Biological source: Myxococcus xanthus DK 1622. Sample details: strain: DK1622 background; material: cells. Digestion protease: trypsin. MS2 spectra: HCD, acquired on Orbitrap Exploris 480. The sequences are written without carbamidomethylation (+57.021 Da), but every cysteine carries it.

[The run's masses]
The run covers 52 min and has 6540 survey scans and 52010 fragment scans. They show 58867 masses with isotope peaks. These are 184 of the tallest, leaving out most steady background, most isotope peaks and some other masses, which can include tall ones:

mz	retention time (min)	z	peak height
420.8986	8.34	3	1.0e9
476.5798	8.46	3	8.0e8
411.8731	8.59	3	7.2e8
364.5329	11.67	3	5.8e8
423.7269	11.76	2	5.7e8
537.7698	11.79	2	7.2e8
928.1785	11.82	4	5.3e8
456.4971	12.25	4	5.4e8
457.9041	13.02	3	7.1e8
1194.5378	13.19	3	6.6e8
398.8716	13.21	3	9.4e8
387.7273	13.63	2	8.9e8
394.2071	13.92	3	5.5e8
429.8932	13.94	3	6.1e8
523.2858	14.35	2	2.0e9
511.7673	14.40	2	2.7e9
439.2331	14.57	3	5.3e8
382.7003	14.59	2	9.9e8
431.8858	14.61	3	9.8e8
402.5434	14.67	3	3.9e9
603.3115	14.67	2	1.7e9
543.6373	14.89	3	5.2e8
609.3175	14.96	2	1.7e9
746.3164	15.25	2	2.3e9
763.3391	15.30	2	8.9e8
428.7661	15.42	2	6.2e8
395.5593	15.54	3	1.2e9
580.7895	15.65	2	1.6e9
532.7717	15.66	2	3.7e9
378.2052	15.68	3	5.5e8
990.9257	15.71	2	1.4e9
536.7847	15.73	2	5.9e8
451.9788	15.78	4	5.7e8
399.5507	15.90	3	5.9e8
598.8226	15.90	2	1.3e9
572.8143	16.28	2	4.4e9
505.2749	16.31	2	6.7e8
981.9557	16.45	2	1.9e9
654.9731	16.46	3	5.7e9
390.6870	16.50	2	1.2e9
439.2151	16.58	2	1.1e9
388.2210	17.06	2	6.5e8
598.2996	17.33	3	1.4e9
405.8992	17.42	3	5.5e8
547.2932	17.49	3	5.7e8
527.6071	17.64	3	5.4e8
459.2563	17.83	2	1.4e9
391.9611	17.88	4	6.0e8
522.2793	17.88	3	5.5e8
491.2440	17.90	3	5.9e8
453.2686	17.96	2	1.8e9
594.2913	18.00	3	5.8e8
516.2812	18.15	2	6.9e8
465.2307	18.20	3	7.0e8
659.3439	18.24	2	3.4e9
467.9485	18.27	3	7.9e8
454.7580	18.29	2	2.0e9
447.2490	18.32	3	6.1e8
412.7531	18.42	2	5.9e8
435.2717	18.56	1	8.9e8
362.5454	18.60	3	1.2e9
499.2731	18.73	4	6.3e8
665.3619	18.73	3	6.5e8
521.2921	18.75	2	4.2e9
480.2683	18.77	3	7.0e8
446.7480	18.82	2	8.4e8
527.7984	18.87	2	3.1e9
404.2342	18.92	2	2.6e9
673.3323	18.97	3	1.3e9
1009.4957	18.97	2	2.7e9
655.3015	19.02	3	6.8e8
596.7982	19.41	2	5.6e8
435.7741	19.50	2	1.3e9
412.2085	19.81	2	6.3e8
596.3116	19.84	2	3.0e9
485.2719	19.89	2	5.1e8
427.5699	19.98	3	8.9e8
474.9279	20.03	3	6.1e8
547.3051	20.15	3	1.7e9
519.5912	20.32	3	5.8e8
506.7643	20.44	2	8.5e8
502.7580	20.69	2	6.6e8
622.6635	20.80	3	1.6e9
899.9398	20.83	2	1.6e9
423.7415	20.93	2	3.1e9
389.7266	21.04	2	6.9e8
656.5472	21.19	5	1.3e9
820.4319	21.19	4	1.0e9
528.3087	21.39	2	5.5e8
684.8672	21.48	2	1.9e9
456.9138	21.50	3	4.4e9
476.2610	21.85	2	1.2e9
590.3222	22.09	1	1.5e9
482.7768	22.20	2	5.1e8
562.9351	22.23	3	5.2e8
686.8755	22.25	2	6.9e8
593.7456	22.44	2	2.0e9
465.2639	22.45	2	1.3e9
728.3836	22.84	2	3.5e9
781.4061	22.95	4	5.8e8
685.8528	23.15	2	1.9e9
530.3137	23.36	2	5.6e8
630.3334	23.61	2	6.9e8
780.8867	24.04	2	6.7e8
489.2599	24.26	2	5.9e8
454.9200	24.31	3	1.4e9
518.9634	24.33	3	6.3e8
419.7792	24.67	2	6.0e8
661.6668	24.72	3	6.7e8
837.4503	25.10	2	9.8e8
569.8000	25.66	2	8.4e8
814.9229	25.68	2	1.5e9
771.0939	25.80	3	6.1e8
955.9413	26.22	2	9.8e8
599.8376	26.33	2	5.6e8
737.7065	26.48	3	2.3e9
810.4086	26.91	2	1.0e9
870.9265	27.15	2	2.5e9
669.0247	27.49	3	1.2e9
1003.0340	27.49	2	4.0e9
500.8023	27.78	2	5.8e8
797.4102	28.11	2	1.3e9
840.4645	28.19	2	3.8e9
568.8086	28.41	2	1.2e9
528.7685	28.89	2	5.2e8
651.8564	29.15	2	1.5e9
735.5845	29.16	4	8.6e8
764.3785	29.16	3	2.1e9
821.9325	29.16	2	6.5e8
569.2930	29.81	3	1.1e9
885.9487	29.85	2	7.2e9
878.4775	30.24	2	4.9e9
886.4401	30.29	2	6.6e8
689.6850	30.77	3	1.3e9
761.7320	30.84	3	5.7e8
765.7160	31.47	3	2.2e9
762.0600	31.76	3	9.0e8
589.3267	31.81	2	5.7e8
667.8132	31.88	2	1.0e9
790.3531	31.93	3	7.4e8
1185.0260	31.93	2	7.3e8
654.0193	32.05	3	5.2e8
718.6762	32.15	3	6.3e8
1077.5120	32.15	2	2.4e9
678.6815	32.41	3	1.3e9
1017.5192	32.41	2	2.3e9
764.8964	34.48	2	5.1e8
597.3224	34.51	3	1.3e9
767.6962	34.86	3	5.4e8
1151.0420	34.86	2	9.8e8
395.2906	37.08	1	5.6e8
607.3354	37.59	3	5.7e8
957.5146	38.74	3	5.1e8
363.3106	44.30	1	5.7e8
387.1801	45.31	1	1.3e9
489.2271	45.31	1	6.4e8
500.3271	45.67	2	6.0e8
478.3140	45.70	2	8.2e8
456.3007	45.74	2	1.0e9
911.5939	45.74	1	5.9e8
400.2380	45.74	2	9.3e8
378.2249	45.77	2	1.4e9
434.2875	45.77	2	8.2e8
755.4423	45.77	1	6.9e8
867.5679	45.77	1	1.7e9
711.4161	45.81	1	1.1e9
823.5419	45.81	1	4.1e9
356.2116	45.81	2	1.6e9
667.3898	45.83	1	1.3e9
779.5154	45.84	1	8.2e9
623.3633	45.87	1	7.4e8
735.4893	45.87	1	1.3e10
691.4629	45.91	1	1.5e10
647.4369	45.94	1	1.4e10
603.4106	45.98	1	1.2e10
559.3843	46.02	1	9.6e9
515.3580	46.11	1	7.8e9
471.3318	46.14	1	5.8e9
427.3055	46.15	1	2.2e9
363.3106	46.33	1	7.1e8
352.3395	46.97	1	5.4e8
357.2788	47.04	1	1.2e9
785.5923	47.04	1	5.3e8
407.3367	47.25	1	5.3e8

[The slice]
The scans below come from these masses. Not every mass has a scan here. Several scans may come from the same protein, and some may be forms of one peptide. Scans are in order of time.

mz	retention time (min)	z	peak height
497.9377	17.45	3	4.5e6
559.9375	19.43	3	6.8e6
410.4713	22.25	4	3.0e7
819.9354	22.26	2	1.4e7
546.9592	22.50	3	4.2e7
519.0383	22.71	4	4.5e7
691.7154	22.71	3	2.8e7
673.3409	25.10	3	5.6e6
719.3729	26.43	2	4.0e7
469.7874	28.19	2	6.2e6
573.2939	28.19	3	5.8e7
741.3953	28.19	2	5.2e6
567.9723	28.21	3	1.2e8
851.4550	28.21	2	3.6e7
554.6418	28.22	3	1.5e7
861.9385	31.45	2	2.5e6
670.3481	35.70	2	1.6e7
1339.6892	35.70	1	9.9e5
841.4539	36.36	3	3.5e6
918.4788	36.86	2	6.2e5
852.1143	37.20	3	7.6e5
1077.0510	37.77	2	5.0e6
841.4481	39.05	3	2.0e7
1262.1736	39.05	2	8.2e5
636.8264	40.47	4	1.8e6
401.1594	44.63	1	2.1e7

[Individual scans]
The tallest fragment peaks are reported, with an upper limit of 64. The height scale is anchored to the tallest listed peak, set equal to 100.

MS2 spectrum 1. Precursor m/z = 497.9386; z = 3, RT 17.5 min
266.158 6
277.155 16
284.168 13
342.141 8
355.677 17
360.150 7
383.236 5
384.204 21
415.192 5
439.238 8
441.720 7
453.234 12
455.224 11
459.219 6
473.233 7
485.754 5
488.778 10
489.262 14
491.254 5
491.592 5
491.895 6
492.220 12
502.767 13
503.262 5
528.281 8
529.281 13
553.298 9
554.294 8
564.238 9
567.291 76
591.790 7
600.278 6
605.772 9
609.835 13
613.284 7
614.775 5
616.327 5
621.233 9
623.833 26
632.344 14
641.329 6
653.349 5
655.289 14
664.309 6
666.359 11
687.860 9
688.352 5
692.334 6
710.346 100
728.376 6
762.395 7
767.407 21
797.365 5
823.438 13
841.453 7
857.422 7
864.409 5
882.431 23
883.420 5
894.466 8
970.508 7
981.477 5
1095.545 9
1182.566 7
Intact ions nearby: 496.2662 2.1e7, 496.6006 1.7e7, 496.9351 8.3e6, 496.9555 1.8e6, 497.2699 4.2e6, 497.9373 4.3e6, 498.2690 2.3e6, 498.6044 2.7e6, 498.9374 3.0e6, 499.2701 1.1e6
Proposed peptides:
1) YLEKPHHVEIQV - 98%
Annotated peaks: b2 = 277.155, b7++ = 453.234, b8++ = 502.767, b9++ = 567.291, b10++ = 623.833, b11++ = 687.860

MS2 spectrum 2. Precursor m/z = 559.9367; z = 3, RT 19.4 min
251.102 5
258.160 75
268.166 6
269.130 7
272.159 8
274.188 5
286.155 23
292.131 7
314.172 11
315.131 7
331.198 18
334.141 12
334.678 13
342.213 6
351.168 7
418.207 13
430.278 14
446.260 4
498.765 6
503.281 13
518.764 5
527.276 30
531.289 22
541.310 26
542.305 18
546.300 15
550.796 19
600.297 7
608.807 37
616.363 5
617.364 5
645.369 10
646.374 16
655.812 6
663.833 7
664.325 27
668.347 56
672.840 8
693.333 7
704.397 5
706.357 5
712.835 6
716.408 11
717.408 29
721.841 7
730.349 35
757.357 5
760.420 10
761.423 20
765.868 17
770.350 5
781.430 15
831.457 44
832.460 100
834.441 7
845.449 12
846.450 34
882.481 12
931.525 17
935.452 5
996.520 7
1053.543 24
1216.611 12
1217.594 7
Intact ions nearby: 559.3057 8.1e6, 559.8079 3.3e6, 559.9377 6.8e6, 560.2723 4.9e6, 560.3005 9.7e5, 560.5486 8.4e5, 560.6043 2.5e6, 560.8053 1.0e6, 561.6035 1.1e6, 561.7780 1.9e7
Proposed peptides:
1) FADQYGNTIHLNER - 99%
Annotated peaks: y2-H2O = 286.155, internal ADQ = 315.131, b3 = 334.141, y5++ = 334.678, y3 = 418.207, y8++ = 498.765, y9-NH3++ = 518.764, y9++ = 527.276, y4 = 531.289, y10-NH3++ = 600.297, y10++ = 608.807, y11-H2O++ = 663.833, y11-NH3++ = 664.325, y5 = 668.347, y11++ = 672.840, y12-NH3++ = 721.841, y12++ = 730.349, y13-NH3++ = 757.357, y13++ = 765.868, y6 = 781.430, y7 = 882.481, y8 = 996.520, y9 = 1053.543, y10 = 1216.611

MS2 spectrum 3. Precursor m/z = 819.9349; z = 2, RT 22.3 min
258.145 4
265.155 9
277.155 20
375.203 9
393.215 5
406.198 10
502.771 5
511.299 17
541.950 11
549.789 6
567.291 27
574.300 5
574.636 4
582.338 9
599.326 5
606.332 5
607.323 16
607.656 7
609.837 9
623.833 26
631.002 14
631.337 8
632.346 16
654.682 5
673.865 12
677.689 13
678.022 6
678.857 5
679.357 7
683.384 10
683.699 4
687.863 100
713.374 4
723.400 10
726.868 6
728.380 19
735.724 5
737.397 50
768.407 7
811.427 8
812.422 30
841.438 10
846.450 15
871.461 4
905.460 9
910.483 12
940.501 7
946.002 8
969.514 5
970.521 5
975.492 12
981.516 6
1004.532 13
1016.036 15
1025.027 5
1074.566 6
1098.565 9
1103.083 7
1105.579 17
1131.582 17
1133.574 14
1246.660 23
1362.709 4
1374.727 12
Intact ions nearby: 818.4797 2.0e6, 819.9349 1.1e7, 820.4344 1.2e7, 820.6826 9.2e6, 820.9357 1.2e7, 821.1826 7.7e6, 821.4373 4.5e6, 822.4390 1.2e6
Compared with scan 1, this peptide measures about 147.06 Da heavier. Shared peaks include that scan's b2, b8++, b9++, b10++ and b11++.
Proposed peptides:
1) YLEKPHHVEIQVF - 99%
Annotated peaks: internal EK = 258.145, y2 = 265.155, b2 = 277.155, y3-H2O = 375.203, y3 = 393.215, b3 = 406.198, b8++ = 502.771, b9++ = 567.291, b10++ = 623.833, b11-H2O++ = 678.857, b11-H2O++ M+1 = 679.357, b11++ = 687.863, internal PHHVEI = 713.374, b12++ = 737.397, b6 = 768.407, p-NH3++ = 811.427, y7 = 871.461, b7 = 905.460, b8 = 1004.532, y9 = 1105.579, b9 = 1133.574, b10 = 1246.660, y11 = 1362.709, b11 = 1374.727

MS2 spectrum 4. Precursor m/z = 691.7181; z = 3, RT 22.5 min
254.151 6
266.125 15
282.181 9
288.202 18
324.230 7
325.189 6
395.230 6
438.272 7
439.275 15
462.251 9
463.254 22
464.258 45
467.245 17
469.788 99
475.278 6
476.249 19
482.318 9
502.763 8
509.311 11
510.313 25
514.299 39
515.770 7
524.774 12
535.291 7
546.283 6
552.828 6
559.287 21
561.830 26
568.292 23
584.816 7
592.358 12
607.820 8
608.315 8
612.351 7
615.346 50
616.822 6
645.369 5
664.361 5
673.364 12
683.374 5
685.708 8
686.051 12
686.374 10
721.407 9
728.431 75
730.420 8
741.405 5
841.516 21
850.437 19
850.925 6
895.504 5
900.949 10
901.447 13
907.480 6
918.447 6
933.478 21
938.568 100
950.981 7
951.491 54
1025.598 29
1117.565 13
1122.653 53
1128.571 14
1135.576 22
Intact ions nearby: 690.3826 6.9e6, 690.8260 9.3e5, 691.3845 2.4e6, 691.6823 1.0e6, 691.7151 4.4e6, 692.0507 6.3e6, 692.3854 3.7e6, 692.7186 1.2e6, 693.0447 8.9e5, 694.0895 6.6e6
Proposed peptides:
1) HQKVVEETPSPILTPELR - 99%
Annotated peaks: b2 = 266.125, y2 = 288.202, internal PIL = 324.230, internal PSPI = 395.230, b8-H2O++ = 467.245, y8++ = 469.788, b4-H2O = 475.278, b8++ = 476.249, y4 = 514.299, b9-H2O++ = 515.770, b9++ = 524.774, y10-H2O++ = 552.828, b10-H2O++ = 559.287, y10++ = 561.830, b10++ = 568.292, b5 = 592.358, y11++ = 612.351, y5 = 615.346, b11++ = 616.822, b12-H2O++ = 664.361, b12++ = 673.364, p-H2O+++ = 685.708, b6 = 721.407, y6 = 728.431, y7 = 841.516, b7 = 850.437, y16-H2O++ = 895.504, b8-H2O = 933.478, y8 = 938.568, b8 = 951.491, y9 = 1025.598, b10-H2O = 1117.565, y10 = 1122.653, b10 = 1135.576

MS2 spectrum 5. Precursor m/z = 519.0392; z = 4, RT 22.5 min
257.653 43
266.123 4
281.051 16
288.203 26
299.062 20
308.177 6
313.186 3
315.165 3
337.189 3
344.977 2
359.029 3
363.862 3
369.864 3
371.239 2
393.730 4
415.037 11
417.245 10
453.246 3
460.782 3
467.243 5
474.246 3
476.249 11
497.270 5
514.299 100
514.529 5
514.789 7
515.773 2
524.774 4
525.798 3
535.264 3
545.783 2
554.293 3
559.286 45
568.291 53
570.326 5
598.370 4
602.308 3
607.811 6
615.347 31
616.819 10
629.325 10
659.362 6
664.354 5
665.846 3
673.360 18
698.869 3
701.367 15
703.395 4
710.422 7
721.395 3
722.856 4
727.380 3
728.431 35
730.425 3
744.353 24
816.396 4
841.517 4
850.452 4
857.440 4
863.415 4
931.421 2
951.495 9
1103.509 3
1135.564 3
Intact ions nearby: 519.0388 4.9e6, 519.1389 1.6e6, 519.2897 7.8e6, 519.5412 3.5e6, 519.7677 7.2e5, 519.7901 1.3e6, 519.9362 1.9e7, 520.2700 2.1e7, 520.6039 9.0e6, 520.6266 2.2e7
Same neutral mass as scan 4, in a different charge state and at about the same time. Recurring here: scan 4's b10++, b11++, b12++, y2, y4, y5, y6 and y7.
Proposed peptides:
1) HQKVVEETPSPILTPELR - 99%
Annotated peaks: y4++ = 257.653, b2 = 266.123, y2 = 288.203, y5++ = 308.177, y3 = 417.245, y8-H2O++ = 460.782, b8-H2O++ = 467.243, b8++ = 476.249, y4-NH3 = 497.270, y4 = 514.299, b9-H2O++ = 515.773, b9++ = 524.774, b10-H2O++ = 559.286, b10++ = 568.291, b11-H2O++ = 607.811, y5 = 615.347, b11++ = 616.819, b12-H2O++ = 664.354, b12++ = 673.360, b6-H2O = 703.395, y6-H2O = 710.422, b6 = 721.395, y6 = 728.431, y7 = 841.517, b8 = 951.495

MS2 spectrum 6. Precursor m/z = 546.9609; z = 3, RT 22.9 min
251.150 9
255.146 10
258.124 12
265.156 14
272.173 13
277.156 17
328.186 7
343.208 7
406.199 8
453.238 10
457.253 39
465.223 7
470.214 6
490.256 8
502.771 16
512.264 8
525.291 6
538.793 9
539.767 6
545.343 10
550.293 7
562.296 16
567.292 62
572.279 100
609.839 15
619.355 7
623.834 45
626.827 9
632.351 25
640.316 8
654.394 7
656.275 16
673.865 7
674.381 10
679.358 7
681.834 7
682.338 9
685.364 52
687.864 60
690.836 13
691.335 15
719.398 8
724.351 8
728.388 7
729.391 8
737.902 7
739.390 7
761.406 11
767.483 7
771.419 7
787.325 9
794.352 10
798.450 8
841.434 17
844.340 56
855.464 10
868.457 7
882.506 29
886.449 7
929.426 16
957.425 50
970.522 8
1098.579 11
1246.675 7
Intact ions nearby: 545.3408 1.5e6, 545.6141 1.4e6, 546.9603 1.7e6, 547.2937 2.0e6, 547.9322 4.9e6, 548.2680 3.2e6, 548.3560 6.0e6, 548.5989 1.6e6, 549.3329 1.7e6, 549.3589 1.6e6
The same neutral mass as scan 3, at another charge. Shared peaks include that scan's b2, b3, b8++, b9++, b10++, b11++ and y2.
Proposed peptides:
1) YLEKPHHVEIQVF - 99%
Annotated peaks: y2 = 265.156, b2 = 277.156, b3 = 406.199, b7++ = 453.238, b8++ = 502.771, b9++ = 567.292, b10++ = 623.834, b11-NH3++ = 679.358, b11++ = 687.864, b12-H2O++ = 728.388

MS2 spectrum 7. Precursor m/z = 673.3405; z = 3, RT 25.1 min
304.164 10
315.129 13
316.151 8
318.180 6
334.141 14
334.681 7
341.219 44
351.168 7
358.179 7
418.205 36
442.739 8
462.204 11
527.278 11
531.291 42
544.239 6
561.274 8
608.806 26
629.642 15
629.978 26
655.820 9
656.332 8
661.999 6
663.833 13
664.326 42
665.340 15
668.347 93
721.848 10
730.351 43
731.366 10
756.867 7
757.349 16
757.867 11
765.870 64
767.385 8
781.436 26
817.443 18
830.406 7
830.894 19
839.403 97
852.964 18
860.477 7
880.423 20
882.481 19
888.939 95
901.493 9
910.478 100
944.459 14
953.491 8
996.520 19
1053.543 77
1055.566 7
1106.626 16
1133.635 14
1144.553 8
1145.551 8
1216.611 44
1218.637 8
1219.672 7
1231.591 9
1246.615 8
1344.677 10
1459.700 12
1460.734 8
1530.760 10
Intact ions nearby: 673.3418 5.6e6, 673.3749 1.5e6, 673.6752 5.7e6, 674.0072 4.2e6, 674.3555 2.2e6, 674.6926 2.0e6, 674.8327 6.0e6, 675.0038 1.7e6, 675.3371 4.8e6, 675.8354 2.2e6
Against scan 2, this peptide measures about 340.21 Da heavier. Recurring here: scan 2's y7, y8, y9, y9++, y10, y10++, y12++ and y13++.
Proposed peptides:
1) IQVFADQYGNTIHLNER - 99%
Annotated peaks: y2 = 304.164, internal ADQ = 315.129, internal VFA = 318.180, internal FAD = 334.141, y5++ = 334.681, b3 = 341.219, y3 = 418.205, y9++ = 527.278, y4 = 531.291, y10++ = 608.806, b6-H2O = 656.332, y11-H2O++ = 663.833, y11-NH3++ = 664.326, y5 = 668.347, y12-NH3++ = 721.848, y12++ = 730.351, y13-H2O++ = 756.867, y13-NH3++ = 757.349, y13++ = 765.870, y6 = 781.436, y14-H2O++ = 830.406, y14-NH3++ = 830.894, y14++ = 839.403, y15-NH3++ = 880.423, y7 = 882.481, y15++ = 888.939, y16-NH3++ = 944.459, y8 = 996.520, y9 = 1053.543, y10 = 1216.611, y11 = 1344.677, y12 = 1459.700

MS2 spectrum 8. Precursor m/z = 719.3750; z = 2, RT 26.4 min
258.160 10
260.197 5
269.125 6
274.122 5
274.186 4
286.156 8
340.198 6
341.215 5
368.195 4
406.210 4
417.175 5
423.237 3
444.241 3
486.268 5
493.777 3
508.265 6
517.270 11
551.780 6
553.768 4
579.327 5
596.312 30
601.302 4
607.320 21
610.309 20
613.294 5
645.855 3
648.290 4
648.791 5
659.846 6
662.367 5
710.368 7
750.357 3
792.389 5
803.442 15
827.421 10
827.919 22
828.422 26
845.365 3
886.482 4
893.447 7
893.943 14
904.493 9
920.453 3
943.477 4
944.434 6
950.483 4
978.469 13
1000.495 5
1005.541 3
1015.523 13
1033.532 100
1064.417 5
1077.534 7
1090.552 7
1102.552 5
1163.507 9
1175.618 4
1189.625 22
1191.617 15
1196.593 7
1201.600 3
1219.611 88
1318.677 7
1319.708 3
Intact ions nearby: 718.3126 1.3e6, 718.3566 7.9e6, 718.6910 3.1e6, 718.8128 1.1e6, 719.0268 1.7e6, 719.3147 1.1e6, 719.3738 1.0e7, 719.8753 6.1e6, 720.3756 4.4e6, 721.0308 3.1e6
Proposed peptides:
1) LQVEHPVTEWVT - 99%
Annotated peaks: internal WV-CO = 258.160, internal WV = 286.156, b3 = 341.215, internal TEW = 417.175, b9-H2O++ = 508.265, b9++ = 517.270, a5 = 579.327, b10-H2O++ = 601.302, b5 = 607.320, b10++ = 610.309, internal PVTEW = 613.294, b11++ = 659.846, p-H2O++ = 710.368, b7 = 803.442, b8-H2O = 886.482, b8 = 904.493, a9 = 1005.541, b9-H2O = 1015.523, b9 = 1033.532, a10 = 1191.617, y10 = 1196.593, b10-H2O = 1201.600, b10 = 1219.611, b11 = 1318.677

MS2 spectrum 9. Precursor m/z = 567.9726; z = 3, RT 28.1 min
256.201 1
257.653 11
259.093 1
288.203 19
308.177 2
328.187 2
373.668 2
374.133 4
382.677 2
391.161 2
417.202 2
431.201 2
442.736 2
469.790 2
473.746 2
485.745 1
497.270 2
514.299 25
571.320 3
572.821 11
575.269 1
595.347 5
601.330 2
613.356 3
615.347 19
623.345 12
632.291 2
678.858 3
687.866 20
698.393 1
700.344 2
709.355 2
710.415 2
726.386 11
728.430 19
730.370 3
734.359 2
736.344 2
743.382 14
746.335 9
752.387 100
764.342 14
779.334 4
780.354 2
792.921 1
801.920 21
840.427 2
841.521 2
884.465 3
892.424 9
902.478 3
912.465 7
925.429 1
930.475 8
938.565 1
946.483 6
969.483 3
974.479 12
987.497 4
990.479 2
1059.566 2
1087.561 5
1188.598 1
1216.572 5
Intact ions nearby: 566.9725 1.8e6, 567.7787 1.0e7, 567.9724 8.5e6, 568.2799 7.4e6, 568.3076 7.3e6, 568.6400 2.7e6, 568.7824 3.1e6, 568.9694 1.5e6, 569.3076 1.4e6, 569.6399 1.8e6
Proposed peptides: unidentified

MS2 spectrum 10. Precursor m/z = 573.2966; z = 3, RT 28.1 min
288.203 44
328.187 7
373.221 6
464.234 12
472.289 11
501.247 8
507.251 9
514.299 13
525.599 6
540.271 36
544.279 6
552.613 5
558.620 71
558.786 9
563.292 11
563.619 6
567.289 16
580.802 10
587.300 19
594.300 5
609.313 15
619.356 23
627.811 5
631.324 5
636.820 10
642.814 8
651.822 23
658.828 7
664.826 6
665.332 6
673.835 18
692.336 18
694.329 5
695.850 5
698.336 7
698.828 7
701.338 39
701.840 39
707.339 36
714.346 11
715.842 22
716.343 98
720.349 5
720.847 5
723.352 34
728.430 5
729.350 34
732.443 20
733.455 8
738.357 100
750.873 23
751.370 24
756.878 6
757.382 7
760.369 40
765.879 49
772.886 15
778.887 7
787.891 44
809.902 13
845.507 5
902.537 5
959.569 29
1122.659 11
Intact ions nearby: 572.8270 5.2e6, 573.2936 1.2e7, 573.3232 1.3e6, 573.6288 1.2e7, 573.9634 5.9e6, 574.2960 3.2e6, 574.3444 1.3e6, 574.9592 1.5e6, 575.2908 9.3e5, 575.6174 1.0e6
Proposed peptides:
1) VVEETPSPILTPELR with a potassium ion in place of a proton (+37.956 Da); the site is not settled - 40%
2) other - 60%
Annotated peaks: y2 = 288.203, b3 = 328.187, y13+++ = 507.251, y4 = 514.299, y14+++ = 540.271, p-H2O+++ = 567.289, y12++ = 695.850, y6 = 728.430, y13-H2O++ = 751.370, y13++ = 760.369, y14++ = 809.902, y10 = 1122.659

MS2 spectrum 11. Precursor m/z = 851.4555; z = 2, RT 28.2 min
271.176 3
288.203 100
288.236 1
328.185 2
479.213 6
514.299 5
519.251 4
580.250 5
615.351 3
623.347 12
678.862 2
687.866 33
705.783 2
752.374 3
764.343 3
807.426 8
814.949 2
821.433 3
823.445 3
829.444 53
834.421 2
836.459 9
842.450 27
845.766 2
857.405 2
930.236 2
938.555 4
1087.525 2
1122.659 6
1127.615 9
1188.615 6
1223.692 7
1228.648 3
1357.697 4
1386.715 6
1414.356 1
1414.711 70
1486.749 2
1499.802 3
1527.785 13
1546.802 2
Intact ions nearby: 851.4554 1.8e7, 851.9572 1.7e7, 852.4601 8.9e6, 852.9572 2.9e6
Against scan 5, the neutral mass is about 371.23 Da lighter. Shared peaks include that scan's y2, y4 and y5. Shifted by that mass: that scan's b8 to 580.250 (b5 here).
Proposed peptides:
1) VVEETPSPILTPELR plus a sodium ion in place of a proton (+21.982 Da), site not determined - 90%
Annotated peaks: y2-NH3 = 271.176, y2 = 288.203, b3 = 328.185, b4 = 479.213, y4 = 514.299, b5 = 580.250, y5 = 615.351, y12-H2O++ = 678.862, y12++ = 687.866, y13++ = 752.374, b7 = 764.343, p-H2O++ = 842.450, y8 = 938.555, y10 = 1122.659, b11 = 1188.615, y11 = 1223.692, y12-NH3 = 1357.697, a13 = 1386.715, b13 = 1414.711, y13-NH3 = 1486.749, a14 = 1499.802, b14 = 1527.785

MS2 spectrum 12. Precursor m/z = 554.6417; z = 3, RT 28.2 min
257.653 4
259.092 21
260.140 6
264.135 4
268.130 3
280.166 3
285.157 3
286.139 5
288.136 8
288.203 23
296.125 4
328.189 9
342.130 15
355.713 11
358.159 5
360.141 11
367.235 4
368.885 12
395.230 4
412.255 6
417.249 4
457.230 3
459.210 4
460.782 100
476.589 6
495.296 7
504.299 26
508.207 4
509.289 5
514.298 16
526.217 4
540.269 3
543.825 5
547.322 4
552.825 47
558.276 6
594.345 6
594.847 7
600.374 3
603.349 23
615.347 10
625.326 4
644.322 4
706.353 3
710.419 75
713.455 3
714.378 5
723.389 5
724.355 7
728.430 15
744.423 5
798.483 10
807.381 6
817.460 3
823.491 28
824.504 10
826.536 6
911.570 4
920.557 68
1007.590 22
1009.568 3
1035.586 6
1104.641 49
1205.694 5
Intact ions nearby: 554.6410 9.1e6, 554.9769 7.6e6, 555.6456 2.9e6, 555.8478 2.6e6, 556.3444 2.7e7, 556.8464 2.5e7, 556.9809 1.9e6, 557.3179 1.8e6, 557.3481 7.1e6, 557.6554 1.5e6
Proposed peptides: no confident match

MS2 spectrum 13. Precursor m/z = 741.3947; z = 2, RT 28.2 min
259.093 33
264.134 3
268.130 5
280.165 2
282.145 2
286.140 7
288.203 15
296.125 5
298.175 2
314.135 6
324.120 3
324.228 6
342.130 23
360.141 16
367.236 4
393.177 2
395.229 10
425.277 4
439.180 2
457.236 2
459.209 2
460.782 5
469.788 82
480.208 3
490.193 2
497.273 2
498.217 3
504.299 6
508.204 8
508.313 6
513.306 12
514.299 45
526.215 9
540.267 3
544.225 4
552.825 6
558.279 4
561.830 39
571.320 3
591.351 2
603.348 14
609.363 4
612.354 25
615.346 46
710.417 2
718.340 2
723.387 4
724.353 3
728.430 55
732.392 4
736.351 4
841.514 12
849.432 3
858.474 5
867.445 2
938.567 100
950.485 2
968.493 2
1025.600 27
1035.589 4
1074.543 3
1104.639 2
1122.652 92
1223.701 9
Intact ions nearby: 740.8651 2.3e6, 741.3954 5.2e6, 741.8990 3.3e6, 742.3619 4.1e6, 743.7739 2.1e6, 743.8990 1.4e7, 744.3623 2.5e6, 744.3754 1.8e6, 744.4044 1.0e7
Against scan 5, this peptide measures about 591.35 Da lighter. Shared peaks include that scan's y2, y4, y5, y6 and y7. Shifted by that mass: scan 5's b8 to 360.141 (b3 here).
Proposed peptides:
1) EETPSPILTPELR - 99%
Annotated peaks: b2 = 259.093, internal PSP-H2O = 264.134, internal TPS-H2O = 268.130, internal SPI-H2O = 280.165, internal PSP = 282.145, internal TPS = 286.140, y2 = 288.203, internal SPI = 298.175, internal PIL = 324.228, b3-H2O = 342.130, b3 = 360.141, internal PSPI = 395.229, internal PILT = 425.277, b4-H2O = 439.180, y8-H2O++ = 460.782, y8++ = 469.788, y4-NH3 = 497.273, y9-H2O++ = 504.299, internal PSPIL = 508.313, y9++ = 513.306, y4 = 514.299, b5-H2O = 526.215, b5 = 544.225, y10-H2O++ = 552.825, y10++ = 561.830, y11-H2O++ = 603.348, internal PSPILT = 609.363, y11++ = 612.354, y5 = 615.346, y6-H2O = 710.417, y6 = 728.430, p-H2O++ = 732.392, b7-H2O = 736.351, y7 = 841.514, b8-H2O = 849.432, b8 = 867.445, y8 = 938.567, b9-H2O = 950.485, b9 = 968.493, y9 = 1025.600, y10-H2O = 1104.639, y10 = 1122.652, y11 = 1223.701

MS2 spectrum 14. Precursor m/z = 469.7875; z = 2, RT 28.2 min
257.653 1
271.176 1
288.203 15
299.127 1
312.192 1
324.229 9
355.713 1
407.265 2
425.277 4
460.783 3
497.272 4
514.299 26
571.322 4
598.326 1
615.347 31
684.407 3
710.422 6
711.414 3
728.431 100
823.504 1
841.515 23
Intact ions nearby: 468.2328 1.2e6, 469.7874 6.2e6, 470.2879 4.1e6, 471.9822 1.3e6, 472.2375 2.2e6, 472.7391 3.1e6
Compared with scan 13, this peptide measures about 543.21 Da lighter. The two peak together, so the shorter may have broken off the longer in the ion source. The peaks in common include scan 13's y2, y4, y5, y6 and y7. Moved by the same mass: scan 13's b8 to 324.229 (b3 here), b9 to 425.277 (b4 here).
Proposed peptides:
1) PILTPELR - 99%
Annotated peaks: y4++ = 257.653, y2-NH3 = 271.176, y2 = 288.203, internal LTP = 312.192, b3 = 324.229, y6-H2O++ = 355.713, b4-H2O = 407.265, b4 = 425.277, p-H2O++ = 460.783, y4-NH3 = 497.272, y4 = 514.299, y5-NH3 = 598.326, y5 = 615.347, y6-H2O = 710.422, y6 = 728.431, y7-H2O = 823.504, y7 = 841.515

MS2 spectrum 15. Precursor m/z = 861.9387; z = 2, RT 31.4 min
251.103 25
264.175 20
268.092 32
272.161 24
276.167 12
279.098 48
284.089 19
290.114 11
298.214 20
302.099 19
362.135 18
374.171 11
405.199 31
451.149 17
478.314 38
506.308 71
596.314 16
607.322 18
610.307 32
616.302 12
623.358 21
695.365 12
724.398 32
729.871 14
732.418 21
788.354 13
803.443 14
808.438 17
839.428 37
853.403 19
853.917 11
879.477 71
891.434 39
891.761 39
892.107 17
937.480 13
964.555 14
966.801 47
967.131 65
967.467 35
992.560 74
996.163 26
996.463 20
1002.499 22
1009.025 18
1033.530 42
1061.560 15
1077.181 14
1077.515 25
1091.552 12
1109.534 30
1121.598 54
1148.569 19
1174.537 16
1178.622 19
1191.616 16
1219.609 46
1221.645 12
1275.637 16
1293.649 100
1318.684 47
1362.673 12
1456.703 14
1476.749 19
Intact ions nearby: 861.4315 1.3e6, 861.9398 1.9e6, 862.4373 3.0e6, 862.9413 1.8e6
Compared with scan 8, this peptide measures about 285.13 Da heavier. The peaks in common include scan 8's b5, b7, b9, b10, b10++ and b11.
Proposed peptides:
1) LQVEHPVTEWVTGLD - 85%
2) other - 15%
Annotated peaks: y4 = 405.199, b5 = 607.322, b10++ = 610.307, b13-H2O++ = 729.871, b7 = 803.443, b9 = 1033.530, a10 = 1191.616, b10 = 1219.609, b11 = 1318.684, b13 = 1476.749

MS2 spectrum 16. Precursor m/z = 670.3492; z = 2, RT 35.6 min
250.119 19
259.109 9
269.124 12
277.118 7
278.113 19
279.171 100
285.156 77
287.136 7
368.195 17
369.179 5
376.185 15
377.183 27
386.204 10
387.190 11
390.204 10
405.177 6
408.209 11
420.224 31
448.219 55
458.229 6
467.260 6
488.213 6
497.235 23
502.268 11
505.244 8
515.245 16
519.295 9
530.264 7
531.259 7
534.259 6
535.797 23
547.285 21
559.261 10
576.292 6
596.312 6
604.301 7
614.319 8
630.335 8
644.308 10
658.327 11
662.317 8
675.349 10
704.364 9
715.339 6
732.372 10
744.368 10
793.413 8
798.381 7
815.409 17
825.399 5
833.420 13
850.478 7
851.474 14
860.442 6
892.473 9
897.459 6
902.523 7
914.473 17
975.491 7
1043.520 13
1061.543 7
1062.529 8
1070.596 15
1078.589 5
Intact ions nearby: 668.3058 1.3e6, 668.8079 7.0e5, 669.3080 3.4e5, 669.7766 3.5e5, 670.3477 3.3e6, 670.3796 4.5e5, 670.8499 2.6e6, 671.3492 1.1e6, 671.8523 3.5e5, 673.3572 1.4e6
Proposed peptides:
1) AVNYVGAGTVEFL - 99%
Annotated peaks: internal NY-CO = 250.119, internal EF-H2O = 259.109, internal EF = 277.118, internal NY = 278.113, y2 = 279.171, b3 = 285.156, internal GAGT = 287.136, internal VEF = 376.185, internal VNY = 377.183, internal GTVE = 387.190, y3-H2O = 390.204, y3 = 408.209, a4 = 420.224, b4 = 448.219, a5 = 519.295, b5-NH3 = 530.264, b5 = 547.285, b6 = 604.301, b7-NH3 = 658.327, b7 = 675.349, b8-NH3 = 715.339, b8 = 732.372, y8 = 793.413, b9-H2O = 815.409, b9 = 833.420, y9 = 892.473, b10-H2O = 914.473, b11-H2O = 1043.520, b11 = 1061.543

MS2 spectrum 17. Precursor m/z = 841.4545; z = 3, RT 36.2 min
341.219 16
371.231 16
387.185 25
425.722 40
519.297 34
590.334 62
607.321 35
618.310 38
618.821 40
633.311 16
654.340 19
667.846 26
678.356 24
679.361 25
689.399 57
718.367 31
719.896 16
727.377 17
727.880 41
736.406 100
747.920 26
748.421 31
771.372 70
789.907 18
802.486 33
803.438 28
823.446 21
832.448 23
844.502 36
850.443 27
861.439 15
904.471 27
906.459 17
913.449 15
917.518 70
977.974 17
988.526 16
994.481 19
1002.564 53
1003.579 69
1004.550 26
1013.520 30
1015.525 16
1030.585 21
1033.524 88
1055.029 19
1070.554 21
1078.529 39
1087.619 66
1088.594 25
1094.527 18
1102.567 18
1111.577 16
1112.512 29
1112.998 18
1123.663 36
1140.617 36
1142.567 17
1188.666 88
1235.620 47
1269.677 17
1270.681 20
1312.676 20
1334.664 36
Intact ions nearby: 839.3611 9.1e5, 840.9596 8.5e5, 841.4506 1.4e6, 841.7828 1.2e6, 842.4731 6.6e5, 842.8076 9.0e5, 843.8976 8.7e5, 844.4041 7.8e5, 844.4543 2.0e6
Relative to scan 15, the neutral mass is about 799.48 Da heavier. Recurring here: scan 15's b5, b7 and b9.
Proposed peptides:
1) LQVEHPVTEW[Oxidation]VTGLDLVAMQIK - 90%
Annotated peaks: b3 = 341.219, y3-NH3 = 371.231, internal TGLD = 387.185, y4 = 519.297, y5 = 590.334, b5 = 607.321, b10++ = 618.310, b11++ = 667.846, y6 = 689.399, b12++ = 718.367, y13-H2O++ = 736.406, y7 = 802.486, b7 = 803.438, y8 = 917.518, b9-H2O = 1015.525, y9 = 1030.585, b9 = 1033.524, y10 = 1087.619, y11 = 1188.666, b10 = 1235.620, b11 = 1334.664

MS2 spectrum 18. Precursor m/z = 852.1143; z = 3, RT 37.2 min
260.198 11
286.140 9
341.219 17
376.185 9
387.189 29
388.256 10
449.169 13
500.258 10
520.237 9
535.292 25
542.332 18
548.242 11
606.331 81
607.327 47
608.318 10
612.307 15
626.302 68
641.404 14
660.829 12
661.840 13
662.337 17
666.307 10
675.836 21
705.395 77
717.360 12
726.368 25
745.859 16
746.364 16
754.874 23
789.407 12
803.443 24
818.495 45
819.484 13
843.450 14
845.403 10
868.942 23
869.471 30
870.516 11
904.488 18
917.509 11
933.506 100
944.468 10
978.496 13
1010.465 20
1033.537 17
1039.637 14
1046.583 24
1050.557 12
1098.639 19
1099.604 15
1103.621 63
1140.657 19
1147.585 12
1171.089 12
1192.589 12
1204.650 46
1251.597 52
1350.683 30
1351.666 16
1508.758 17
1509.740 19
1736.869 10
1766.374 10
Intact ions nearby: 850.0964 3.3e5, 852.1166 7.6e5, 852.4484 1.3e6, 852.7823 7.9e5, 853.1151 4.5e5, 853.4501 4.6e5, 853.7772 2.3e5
Against scan 17, the neutral mass is about 31.98 Da heavier. Recurring here: scan 17's b3, b5, b7 and b9.
Proposed peptides:
1) LQVEHPVTEW[Dioxidation]VTGLDLVAM[Oxidation]QIK - 90%
Annotated peaks: y2 = 260.198, internal GLD = 286.140, b3 = 341.219, internal TGLD = 387.189, y3 = 388.256, internal TEW[Dioxidation] = 449.169, y4 = 535.292, y5-CH4SO = 542.332, y5 = 606.331, b5 = 607.327, b10++ = 626.302, y6-CH4SO = 641.404, b11++ = 675.836, y6 = 705.395, b12-H2O++ = 717.360, b12++ = 726.368, b13-H2O++ = 745.859, b13-NH3++ = 746.364, b13++ = 754.874, b7 = 803.443, y7 = 818.495, b15++ = 868.942, b8 = 904.488, y8 = 933.506, b9 = 1033.537, y9 = 1046.583, y10 = 1103.621, y11 = 1204.650, b10 = 1251.597, b11 = 1350.683, b13 = 1508.758, b15 = 1736.869

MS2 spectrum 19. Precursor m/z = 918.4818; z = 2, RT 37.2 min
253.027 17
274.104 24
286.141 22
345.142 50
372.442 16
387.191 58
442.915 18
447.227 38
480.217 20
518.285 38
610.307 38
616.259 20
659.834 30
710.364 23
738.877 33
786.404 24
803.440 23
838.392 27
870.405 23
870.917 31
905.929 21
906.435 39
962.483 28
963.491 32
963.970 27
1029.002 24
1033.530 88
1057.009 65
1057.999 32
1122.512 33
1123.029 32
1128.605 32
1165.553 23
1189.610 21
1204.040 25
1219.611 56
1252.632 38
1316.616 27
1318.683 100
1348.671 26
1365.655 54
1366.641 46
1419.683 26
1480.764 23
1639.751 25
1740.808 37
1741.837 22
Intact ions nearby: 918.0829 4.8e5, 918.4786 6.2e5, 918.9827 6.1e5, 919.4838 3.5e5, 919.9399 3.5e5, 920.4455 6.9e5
Against scan 15, the neutral mass is about 113.09 Da heavier. The peaks in common include that scan's b7, b9, b10, b10++ and b11. Moved by the same mass: scan 15's y4 to 518.285 (y5 here).
Proposed peptides:
1) LQVEHPVTEWVTGLDL - 70%
2) other - 30%
Annotated peaks: internal GLD = 286.141, y5 = 518.285, b10++ = 610.307, b12++ = 710.364, b13++ = 738.877, b7 = 803.440, b9 = 1033.530, b10 = 1219.611, b11 = 1318.683

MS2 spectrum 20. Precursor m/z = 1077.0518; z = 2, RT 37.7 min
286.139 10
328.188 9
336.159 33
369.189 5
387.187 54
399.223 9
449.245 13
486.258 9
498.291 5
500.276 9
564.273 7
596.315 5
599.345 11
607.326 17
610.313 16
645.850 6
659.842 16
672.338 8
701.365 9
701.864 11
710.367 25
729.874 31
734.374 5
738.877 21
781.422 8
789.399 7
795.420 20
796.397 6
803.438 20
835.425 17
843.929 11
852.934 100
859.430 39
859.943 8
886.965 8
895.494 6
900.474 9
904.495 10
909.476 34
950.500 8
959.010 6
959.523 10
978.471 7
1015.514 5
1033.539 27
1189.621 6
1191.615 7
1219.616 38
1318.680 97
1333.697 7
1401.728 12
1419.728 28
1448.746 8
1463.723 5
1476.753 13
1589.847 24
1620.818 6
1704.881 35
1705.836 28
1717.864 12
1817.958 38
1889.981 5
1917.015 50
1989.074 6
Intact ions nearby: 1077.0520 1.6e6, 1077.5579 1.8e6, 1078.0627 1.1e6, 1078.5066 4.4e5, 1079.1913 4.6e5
Relative to scan 17, the neutral mass is about 369.25 Da lighter. Shared peaks include scan 17's b5, b7 and b9.
Proposed peptides:
1) LQVEHPVTEWVTGLDLVAM[Oxidation] - 99%
Annotated peaks: internal GLD = 286.139, internal DLV = 328.188, y3 = 336.159, internal TGLD = 387.187, internal GLDL = 399.223, y4 = 449.245, y5-CH4SO = 500.276, y5 = 564.273, b5 = 607.326, b10++ = 610.313, b11++ = 659.842, b12-H2O++ = 701.365, b12-NH3++ = 701.864, b12++ = 710.367, b13-H2O++ = 729.874, y7 = 734.374, b13++ = 738.877, b14++ = 795.420, b7 = 803.438, y8 = 835.425, b15-H2O++ = 843.929, b15++ = 852.934, b16-H2O++ = 900.474, b8 = 904.495, b16++ = 909.476, b17-NH3++ = 950.500, b17++ = 959.010, b9-H2O = 1015.514, b9 = 1033.539, a10 = 1191.615, b10 = 1219.616, b11 = 1318.680, b12-H2O = 1401.728, b12 = 1419.728, a13 = 1448.746, b13 = 1476.753, b14 = 1589.847, b15 = 1704.881, b16 = 1817.958, b17 = 1917.015

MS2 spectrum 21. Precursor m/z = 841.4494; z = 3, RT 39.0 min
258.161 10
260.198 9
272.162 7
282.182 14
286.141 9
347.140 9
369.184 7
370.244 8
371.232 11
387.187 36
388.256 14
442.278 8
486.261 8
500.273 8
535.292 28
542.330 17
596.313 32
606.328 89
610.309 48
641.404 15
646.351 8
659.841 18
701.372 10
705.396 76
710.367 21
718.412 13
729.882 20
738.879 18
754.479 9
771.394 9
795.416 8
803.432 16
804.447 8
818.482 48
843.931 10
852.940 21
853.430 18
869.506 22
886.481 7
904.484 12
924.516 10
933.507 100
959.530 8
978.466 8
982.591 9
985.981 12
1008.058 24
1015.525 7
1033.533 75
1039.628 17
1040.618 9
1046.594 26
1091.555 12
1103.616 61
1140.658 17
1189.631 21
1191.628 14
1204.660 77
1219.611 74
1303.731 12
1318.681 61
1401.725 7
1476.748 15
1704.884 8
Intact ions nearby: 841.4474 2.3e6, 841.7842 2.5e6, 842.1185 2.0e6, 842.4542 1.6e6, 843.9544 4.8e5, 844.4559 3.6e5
Against scan 18, the neutral mass is about 31.99 Da lighter. Shared peaks include scan 18's y4, y5, y6, y7, y8, y9, y10 and y11. Shifted by that mass, divided by the ion's charge: scan 18's b10 to 1219.611, b10++ to 610.309, b11 to 1318.681, b11++ to 659.841, b12++ to 710.367.
Proposed peptides:
1) LQVEHPVTEWVTGLDLVAM[Oxidation]QIK - 99%
Annotated peaks: y2 = 260.198, internal TGL = 272.162, internal GLD = 286.141, internal AM[Oxidation]Q = 347.140, y3-H2O = 370.244, y3-NH3 = 371.232, internal TGLD = 387.187, y3 = 388.256, y4 = 535.292, y5-CH4SO = 542.330, y5 = 606.328, b10++ = 610.309, b11++ = 659.841, y6 = 705.396, b12++ = 710.367, b13++ = 738.879, y7-CH4SO = 754.479, b14++ = 795.416, y7 = 818.482, b15-H2O++ = 843.931, b15++ = 852.940, y8-CH4SO = 869.506, b8-H2O = 886.481, b8 = 904.484, y8 = 933.507, y9-CH4SO = 982.591, b9-H2O = 1015.525, b9 = 1033.533, y9 = 1046.594, y19++ = 1091.555, y10 = 1103.616, y11-CH4SO = 1140.658, y11 = 1204.660, b10 = 1219.611, y12 = 1303.731, b11 = 1318.681, b12-H2O = 1401.725, b13 = 1476.748

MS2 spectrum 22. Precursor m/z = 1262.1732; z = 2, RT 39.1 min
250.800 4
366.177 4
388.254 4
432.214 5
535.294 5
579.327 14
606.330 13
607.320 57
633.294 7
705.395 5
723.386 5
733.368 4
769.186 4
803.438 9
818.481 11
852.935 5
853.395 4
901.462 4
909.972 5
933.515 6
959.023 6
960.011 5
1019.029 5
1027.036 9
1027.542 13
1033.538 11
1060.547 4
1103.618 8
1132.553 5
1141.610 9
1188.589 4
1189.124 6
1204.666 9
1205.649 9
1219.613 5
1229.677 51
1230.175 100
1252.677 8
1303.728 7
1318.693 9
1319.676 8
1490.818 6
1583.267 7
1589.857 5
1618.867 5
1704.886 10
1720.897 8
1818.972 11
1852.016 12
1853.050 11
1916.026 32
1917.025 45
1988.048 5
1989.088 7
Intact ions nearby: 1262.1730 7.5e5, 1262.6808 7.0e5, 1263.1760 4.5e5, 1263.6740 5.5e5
Proposed peptides:
1) LQVEHPVTEWVTGLDLVAM[Oxidation]QIK as its M+1 isotope - 99%
Annotated peaks: internal VEH = 366.177, y3 = 388.254, y4 = 535.294, a5 = 579.327, y5 = 606.330, b5 = 607.320, y6 = 705.395, b7 = 803.438, y7 = 818.481, b15++ = 852.935, y16-NH3++ = 901.462, y16++ = 909.972, y8 = 933.515, b17++ = 959.023, y18++ = 1027.036, y18++ M+1 = 1027.542, b9 = 1033.538, y10 = 1103.618, y11 = 1204.666, b10 = 1219.613, p-CH4SO++ = 1229.677, p-CH4SO++ M+1 = 1230.175, p-H2O++ = 1252.677, y12 = 1303.728, b11 = 1318.693, b14 = 1589.857, y14 = 1618.867, b15 = 1704.886, y16 = 1818.972, y17-CH4SO = 1852.016, y17 = 1916.026, b17 = 1917.025, b18 = 1988.048, y18-CH4SO = 1989.088

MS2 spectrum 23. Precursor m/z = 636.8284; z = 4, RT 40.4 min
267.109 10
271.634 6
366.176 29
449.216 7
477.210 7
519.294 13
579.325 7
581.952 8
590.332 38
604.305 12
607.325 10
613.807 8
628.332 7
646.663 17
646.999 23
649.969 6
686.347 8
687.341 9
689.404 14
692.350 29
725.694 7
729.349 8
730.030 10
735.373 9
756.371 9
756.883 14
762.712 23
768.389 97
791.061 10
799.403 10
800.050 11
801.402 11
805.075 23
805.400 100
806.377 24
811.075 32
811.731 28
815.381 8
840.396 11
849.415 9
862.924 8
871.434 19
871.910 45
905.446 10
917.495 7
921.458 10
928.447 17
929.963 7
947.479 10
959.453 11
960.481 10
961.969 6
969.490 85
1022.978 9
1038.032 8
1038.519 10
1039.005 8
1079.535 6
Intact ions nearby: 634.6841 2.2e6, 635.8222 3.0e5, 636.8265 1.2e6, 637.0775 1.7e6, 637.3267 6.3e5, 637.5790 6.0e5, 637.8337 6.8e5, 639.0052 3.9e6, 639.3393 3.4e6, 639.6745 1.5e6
Against scan 17, this peptide measures about 21.94 Da heavier. The peaks in common include that scan's b5, y4, y5 and y6. Shifted by that mass, divided by the ion's charge: that scan's b12++ to 729.349.
Proposed peptides:
1) LQVEHPVTEWVTGLDLVAMQIK with a potassium ion in place of a proton (+37.956 Da); the site is not settled - 90%
Annotated peaks: internal EH = 267.109, internal VEH = 366.176, y4 = 519.294, a5 = 579.325, y5 = 590.332, b5 = 607.325, b6-NH3 = 687.341, y6 = 689.404, y18+++ = 692.350, b12++ = 729.349, y19+++ = 735.373, y20+++ = 768.389, b14-H2O++ = 805.400, y21+++ = 811.075, y15-NH3++ = 862.924, y15++ = 871.434, b15++ = 871.910, y8 = 917.495, b16++ = 928.447, y17-H2O++ = 960.481, y17++ = 969.490, y18++ = 1038.032

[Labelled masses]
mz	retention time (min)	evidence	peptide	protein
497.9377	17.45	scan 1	YLEKPHHVEIQV	pccA
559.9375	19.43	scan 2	FADQYGNTIHLNER	pccA
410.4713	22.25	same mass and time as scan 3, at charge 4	YLEKPHHVEIQVF	pccA
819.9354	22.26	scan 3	YLEKPHHVEIQVF	pccA
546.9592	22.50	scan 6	YLEKPHHVEIQVF	pccA
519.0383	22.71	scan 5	HQKVVEETPSPILTPELR	pccA
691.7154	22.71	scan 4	HQKVVEETPSPILTPELR	pccA
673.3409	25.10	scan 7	IQVFADQYGNTIHLNER	pccA
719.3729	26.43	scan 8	LQVEHPVTEWVT	pccA
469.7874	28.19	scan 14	PILTPELR	pccA
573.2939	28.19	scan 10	VVEETPSPILTPELR + a potassium ion in place of a proton (+37.956 Da) (site open) (only a guess)	pccA, if the peptide is right
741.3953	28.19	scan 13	EETPSPILTPELR	pccA
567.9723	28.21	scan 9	unknown	-
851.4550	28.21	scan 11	VVEETPSPILTPELR plus a sodium ion in place of a proton (+21.982 Da), site not determined	pccA
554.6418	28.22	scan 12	unknown	-
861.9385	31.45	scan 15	LQVEHPVTEWVTGLD	pccA
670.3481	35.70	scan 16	AVNYVGAGTVEFL	pccA
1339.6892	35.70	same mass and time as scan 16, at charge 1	AVNYVGAGTVEFL	pccA
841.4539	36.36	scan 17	LQVEHPVTEW[Oxidation]VTGLDLVAMQIK	pccA
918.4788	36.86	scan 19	LQVEHPVTEWVTGLDL (uncertain)	pccA, if the peptide is right
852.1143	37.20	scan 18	LQVEHPVTEW[Dioxidation]VTGLDLVAM[Oxidation]QIK	pccA
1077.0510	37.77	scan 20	LQVEHPVTEWVTGLDLVAM[Oxidation]	pccA
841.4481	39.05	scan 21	LQVEHPVTEWVTGLDLVAM[Oxidation]QIK	pccA
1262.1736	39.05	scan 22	LQVEHPVTEWVTGLDLVAM[Oxidation]QIK as its M+1 isotope	pccA
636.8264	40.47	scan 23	LQVEHPVTEWVTGLDLVAMQIK plus a potassium ion in place of a proton (+37.956 Da), site not determined	pccA
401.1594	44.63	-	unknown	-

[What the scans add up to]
- Scans 1, 2, 3, 4, 5, 6, 7, 8, 11, 13, 14, 15, 16, 17, 18, 20, 21, 22 and 23: 13 peptides of Propionyl-CoA carboxylase, alpha subunit (pccA, Q1DDA2). These scans cover residues 204-229, 237-254, 267-279 and 295-316 of its 505 residues. Scans 10 and 19 may belong here too.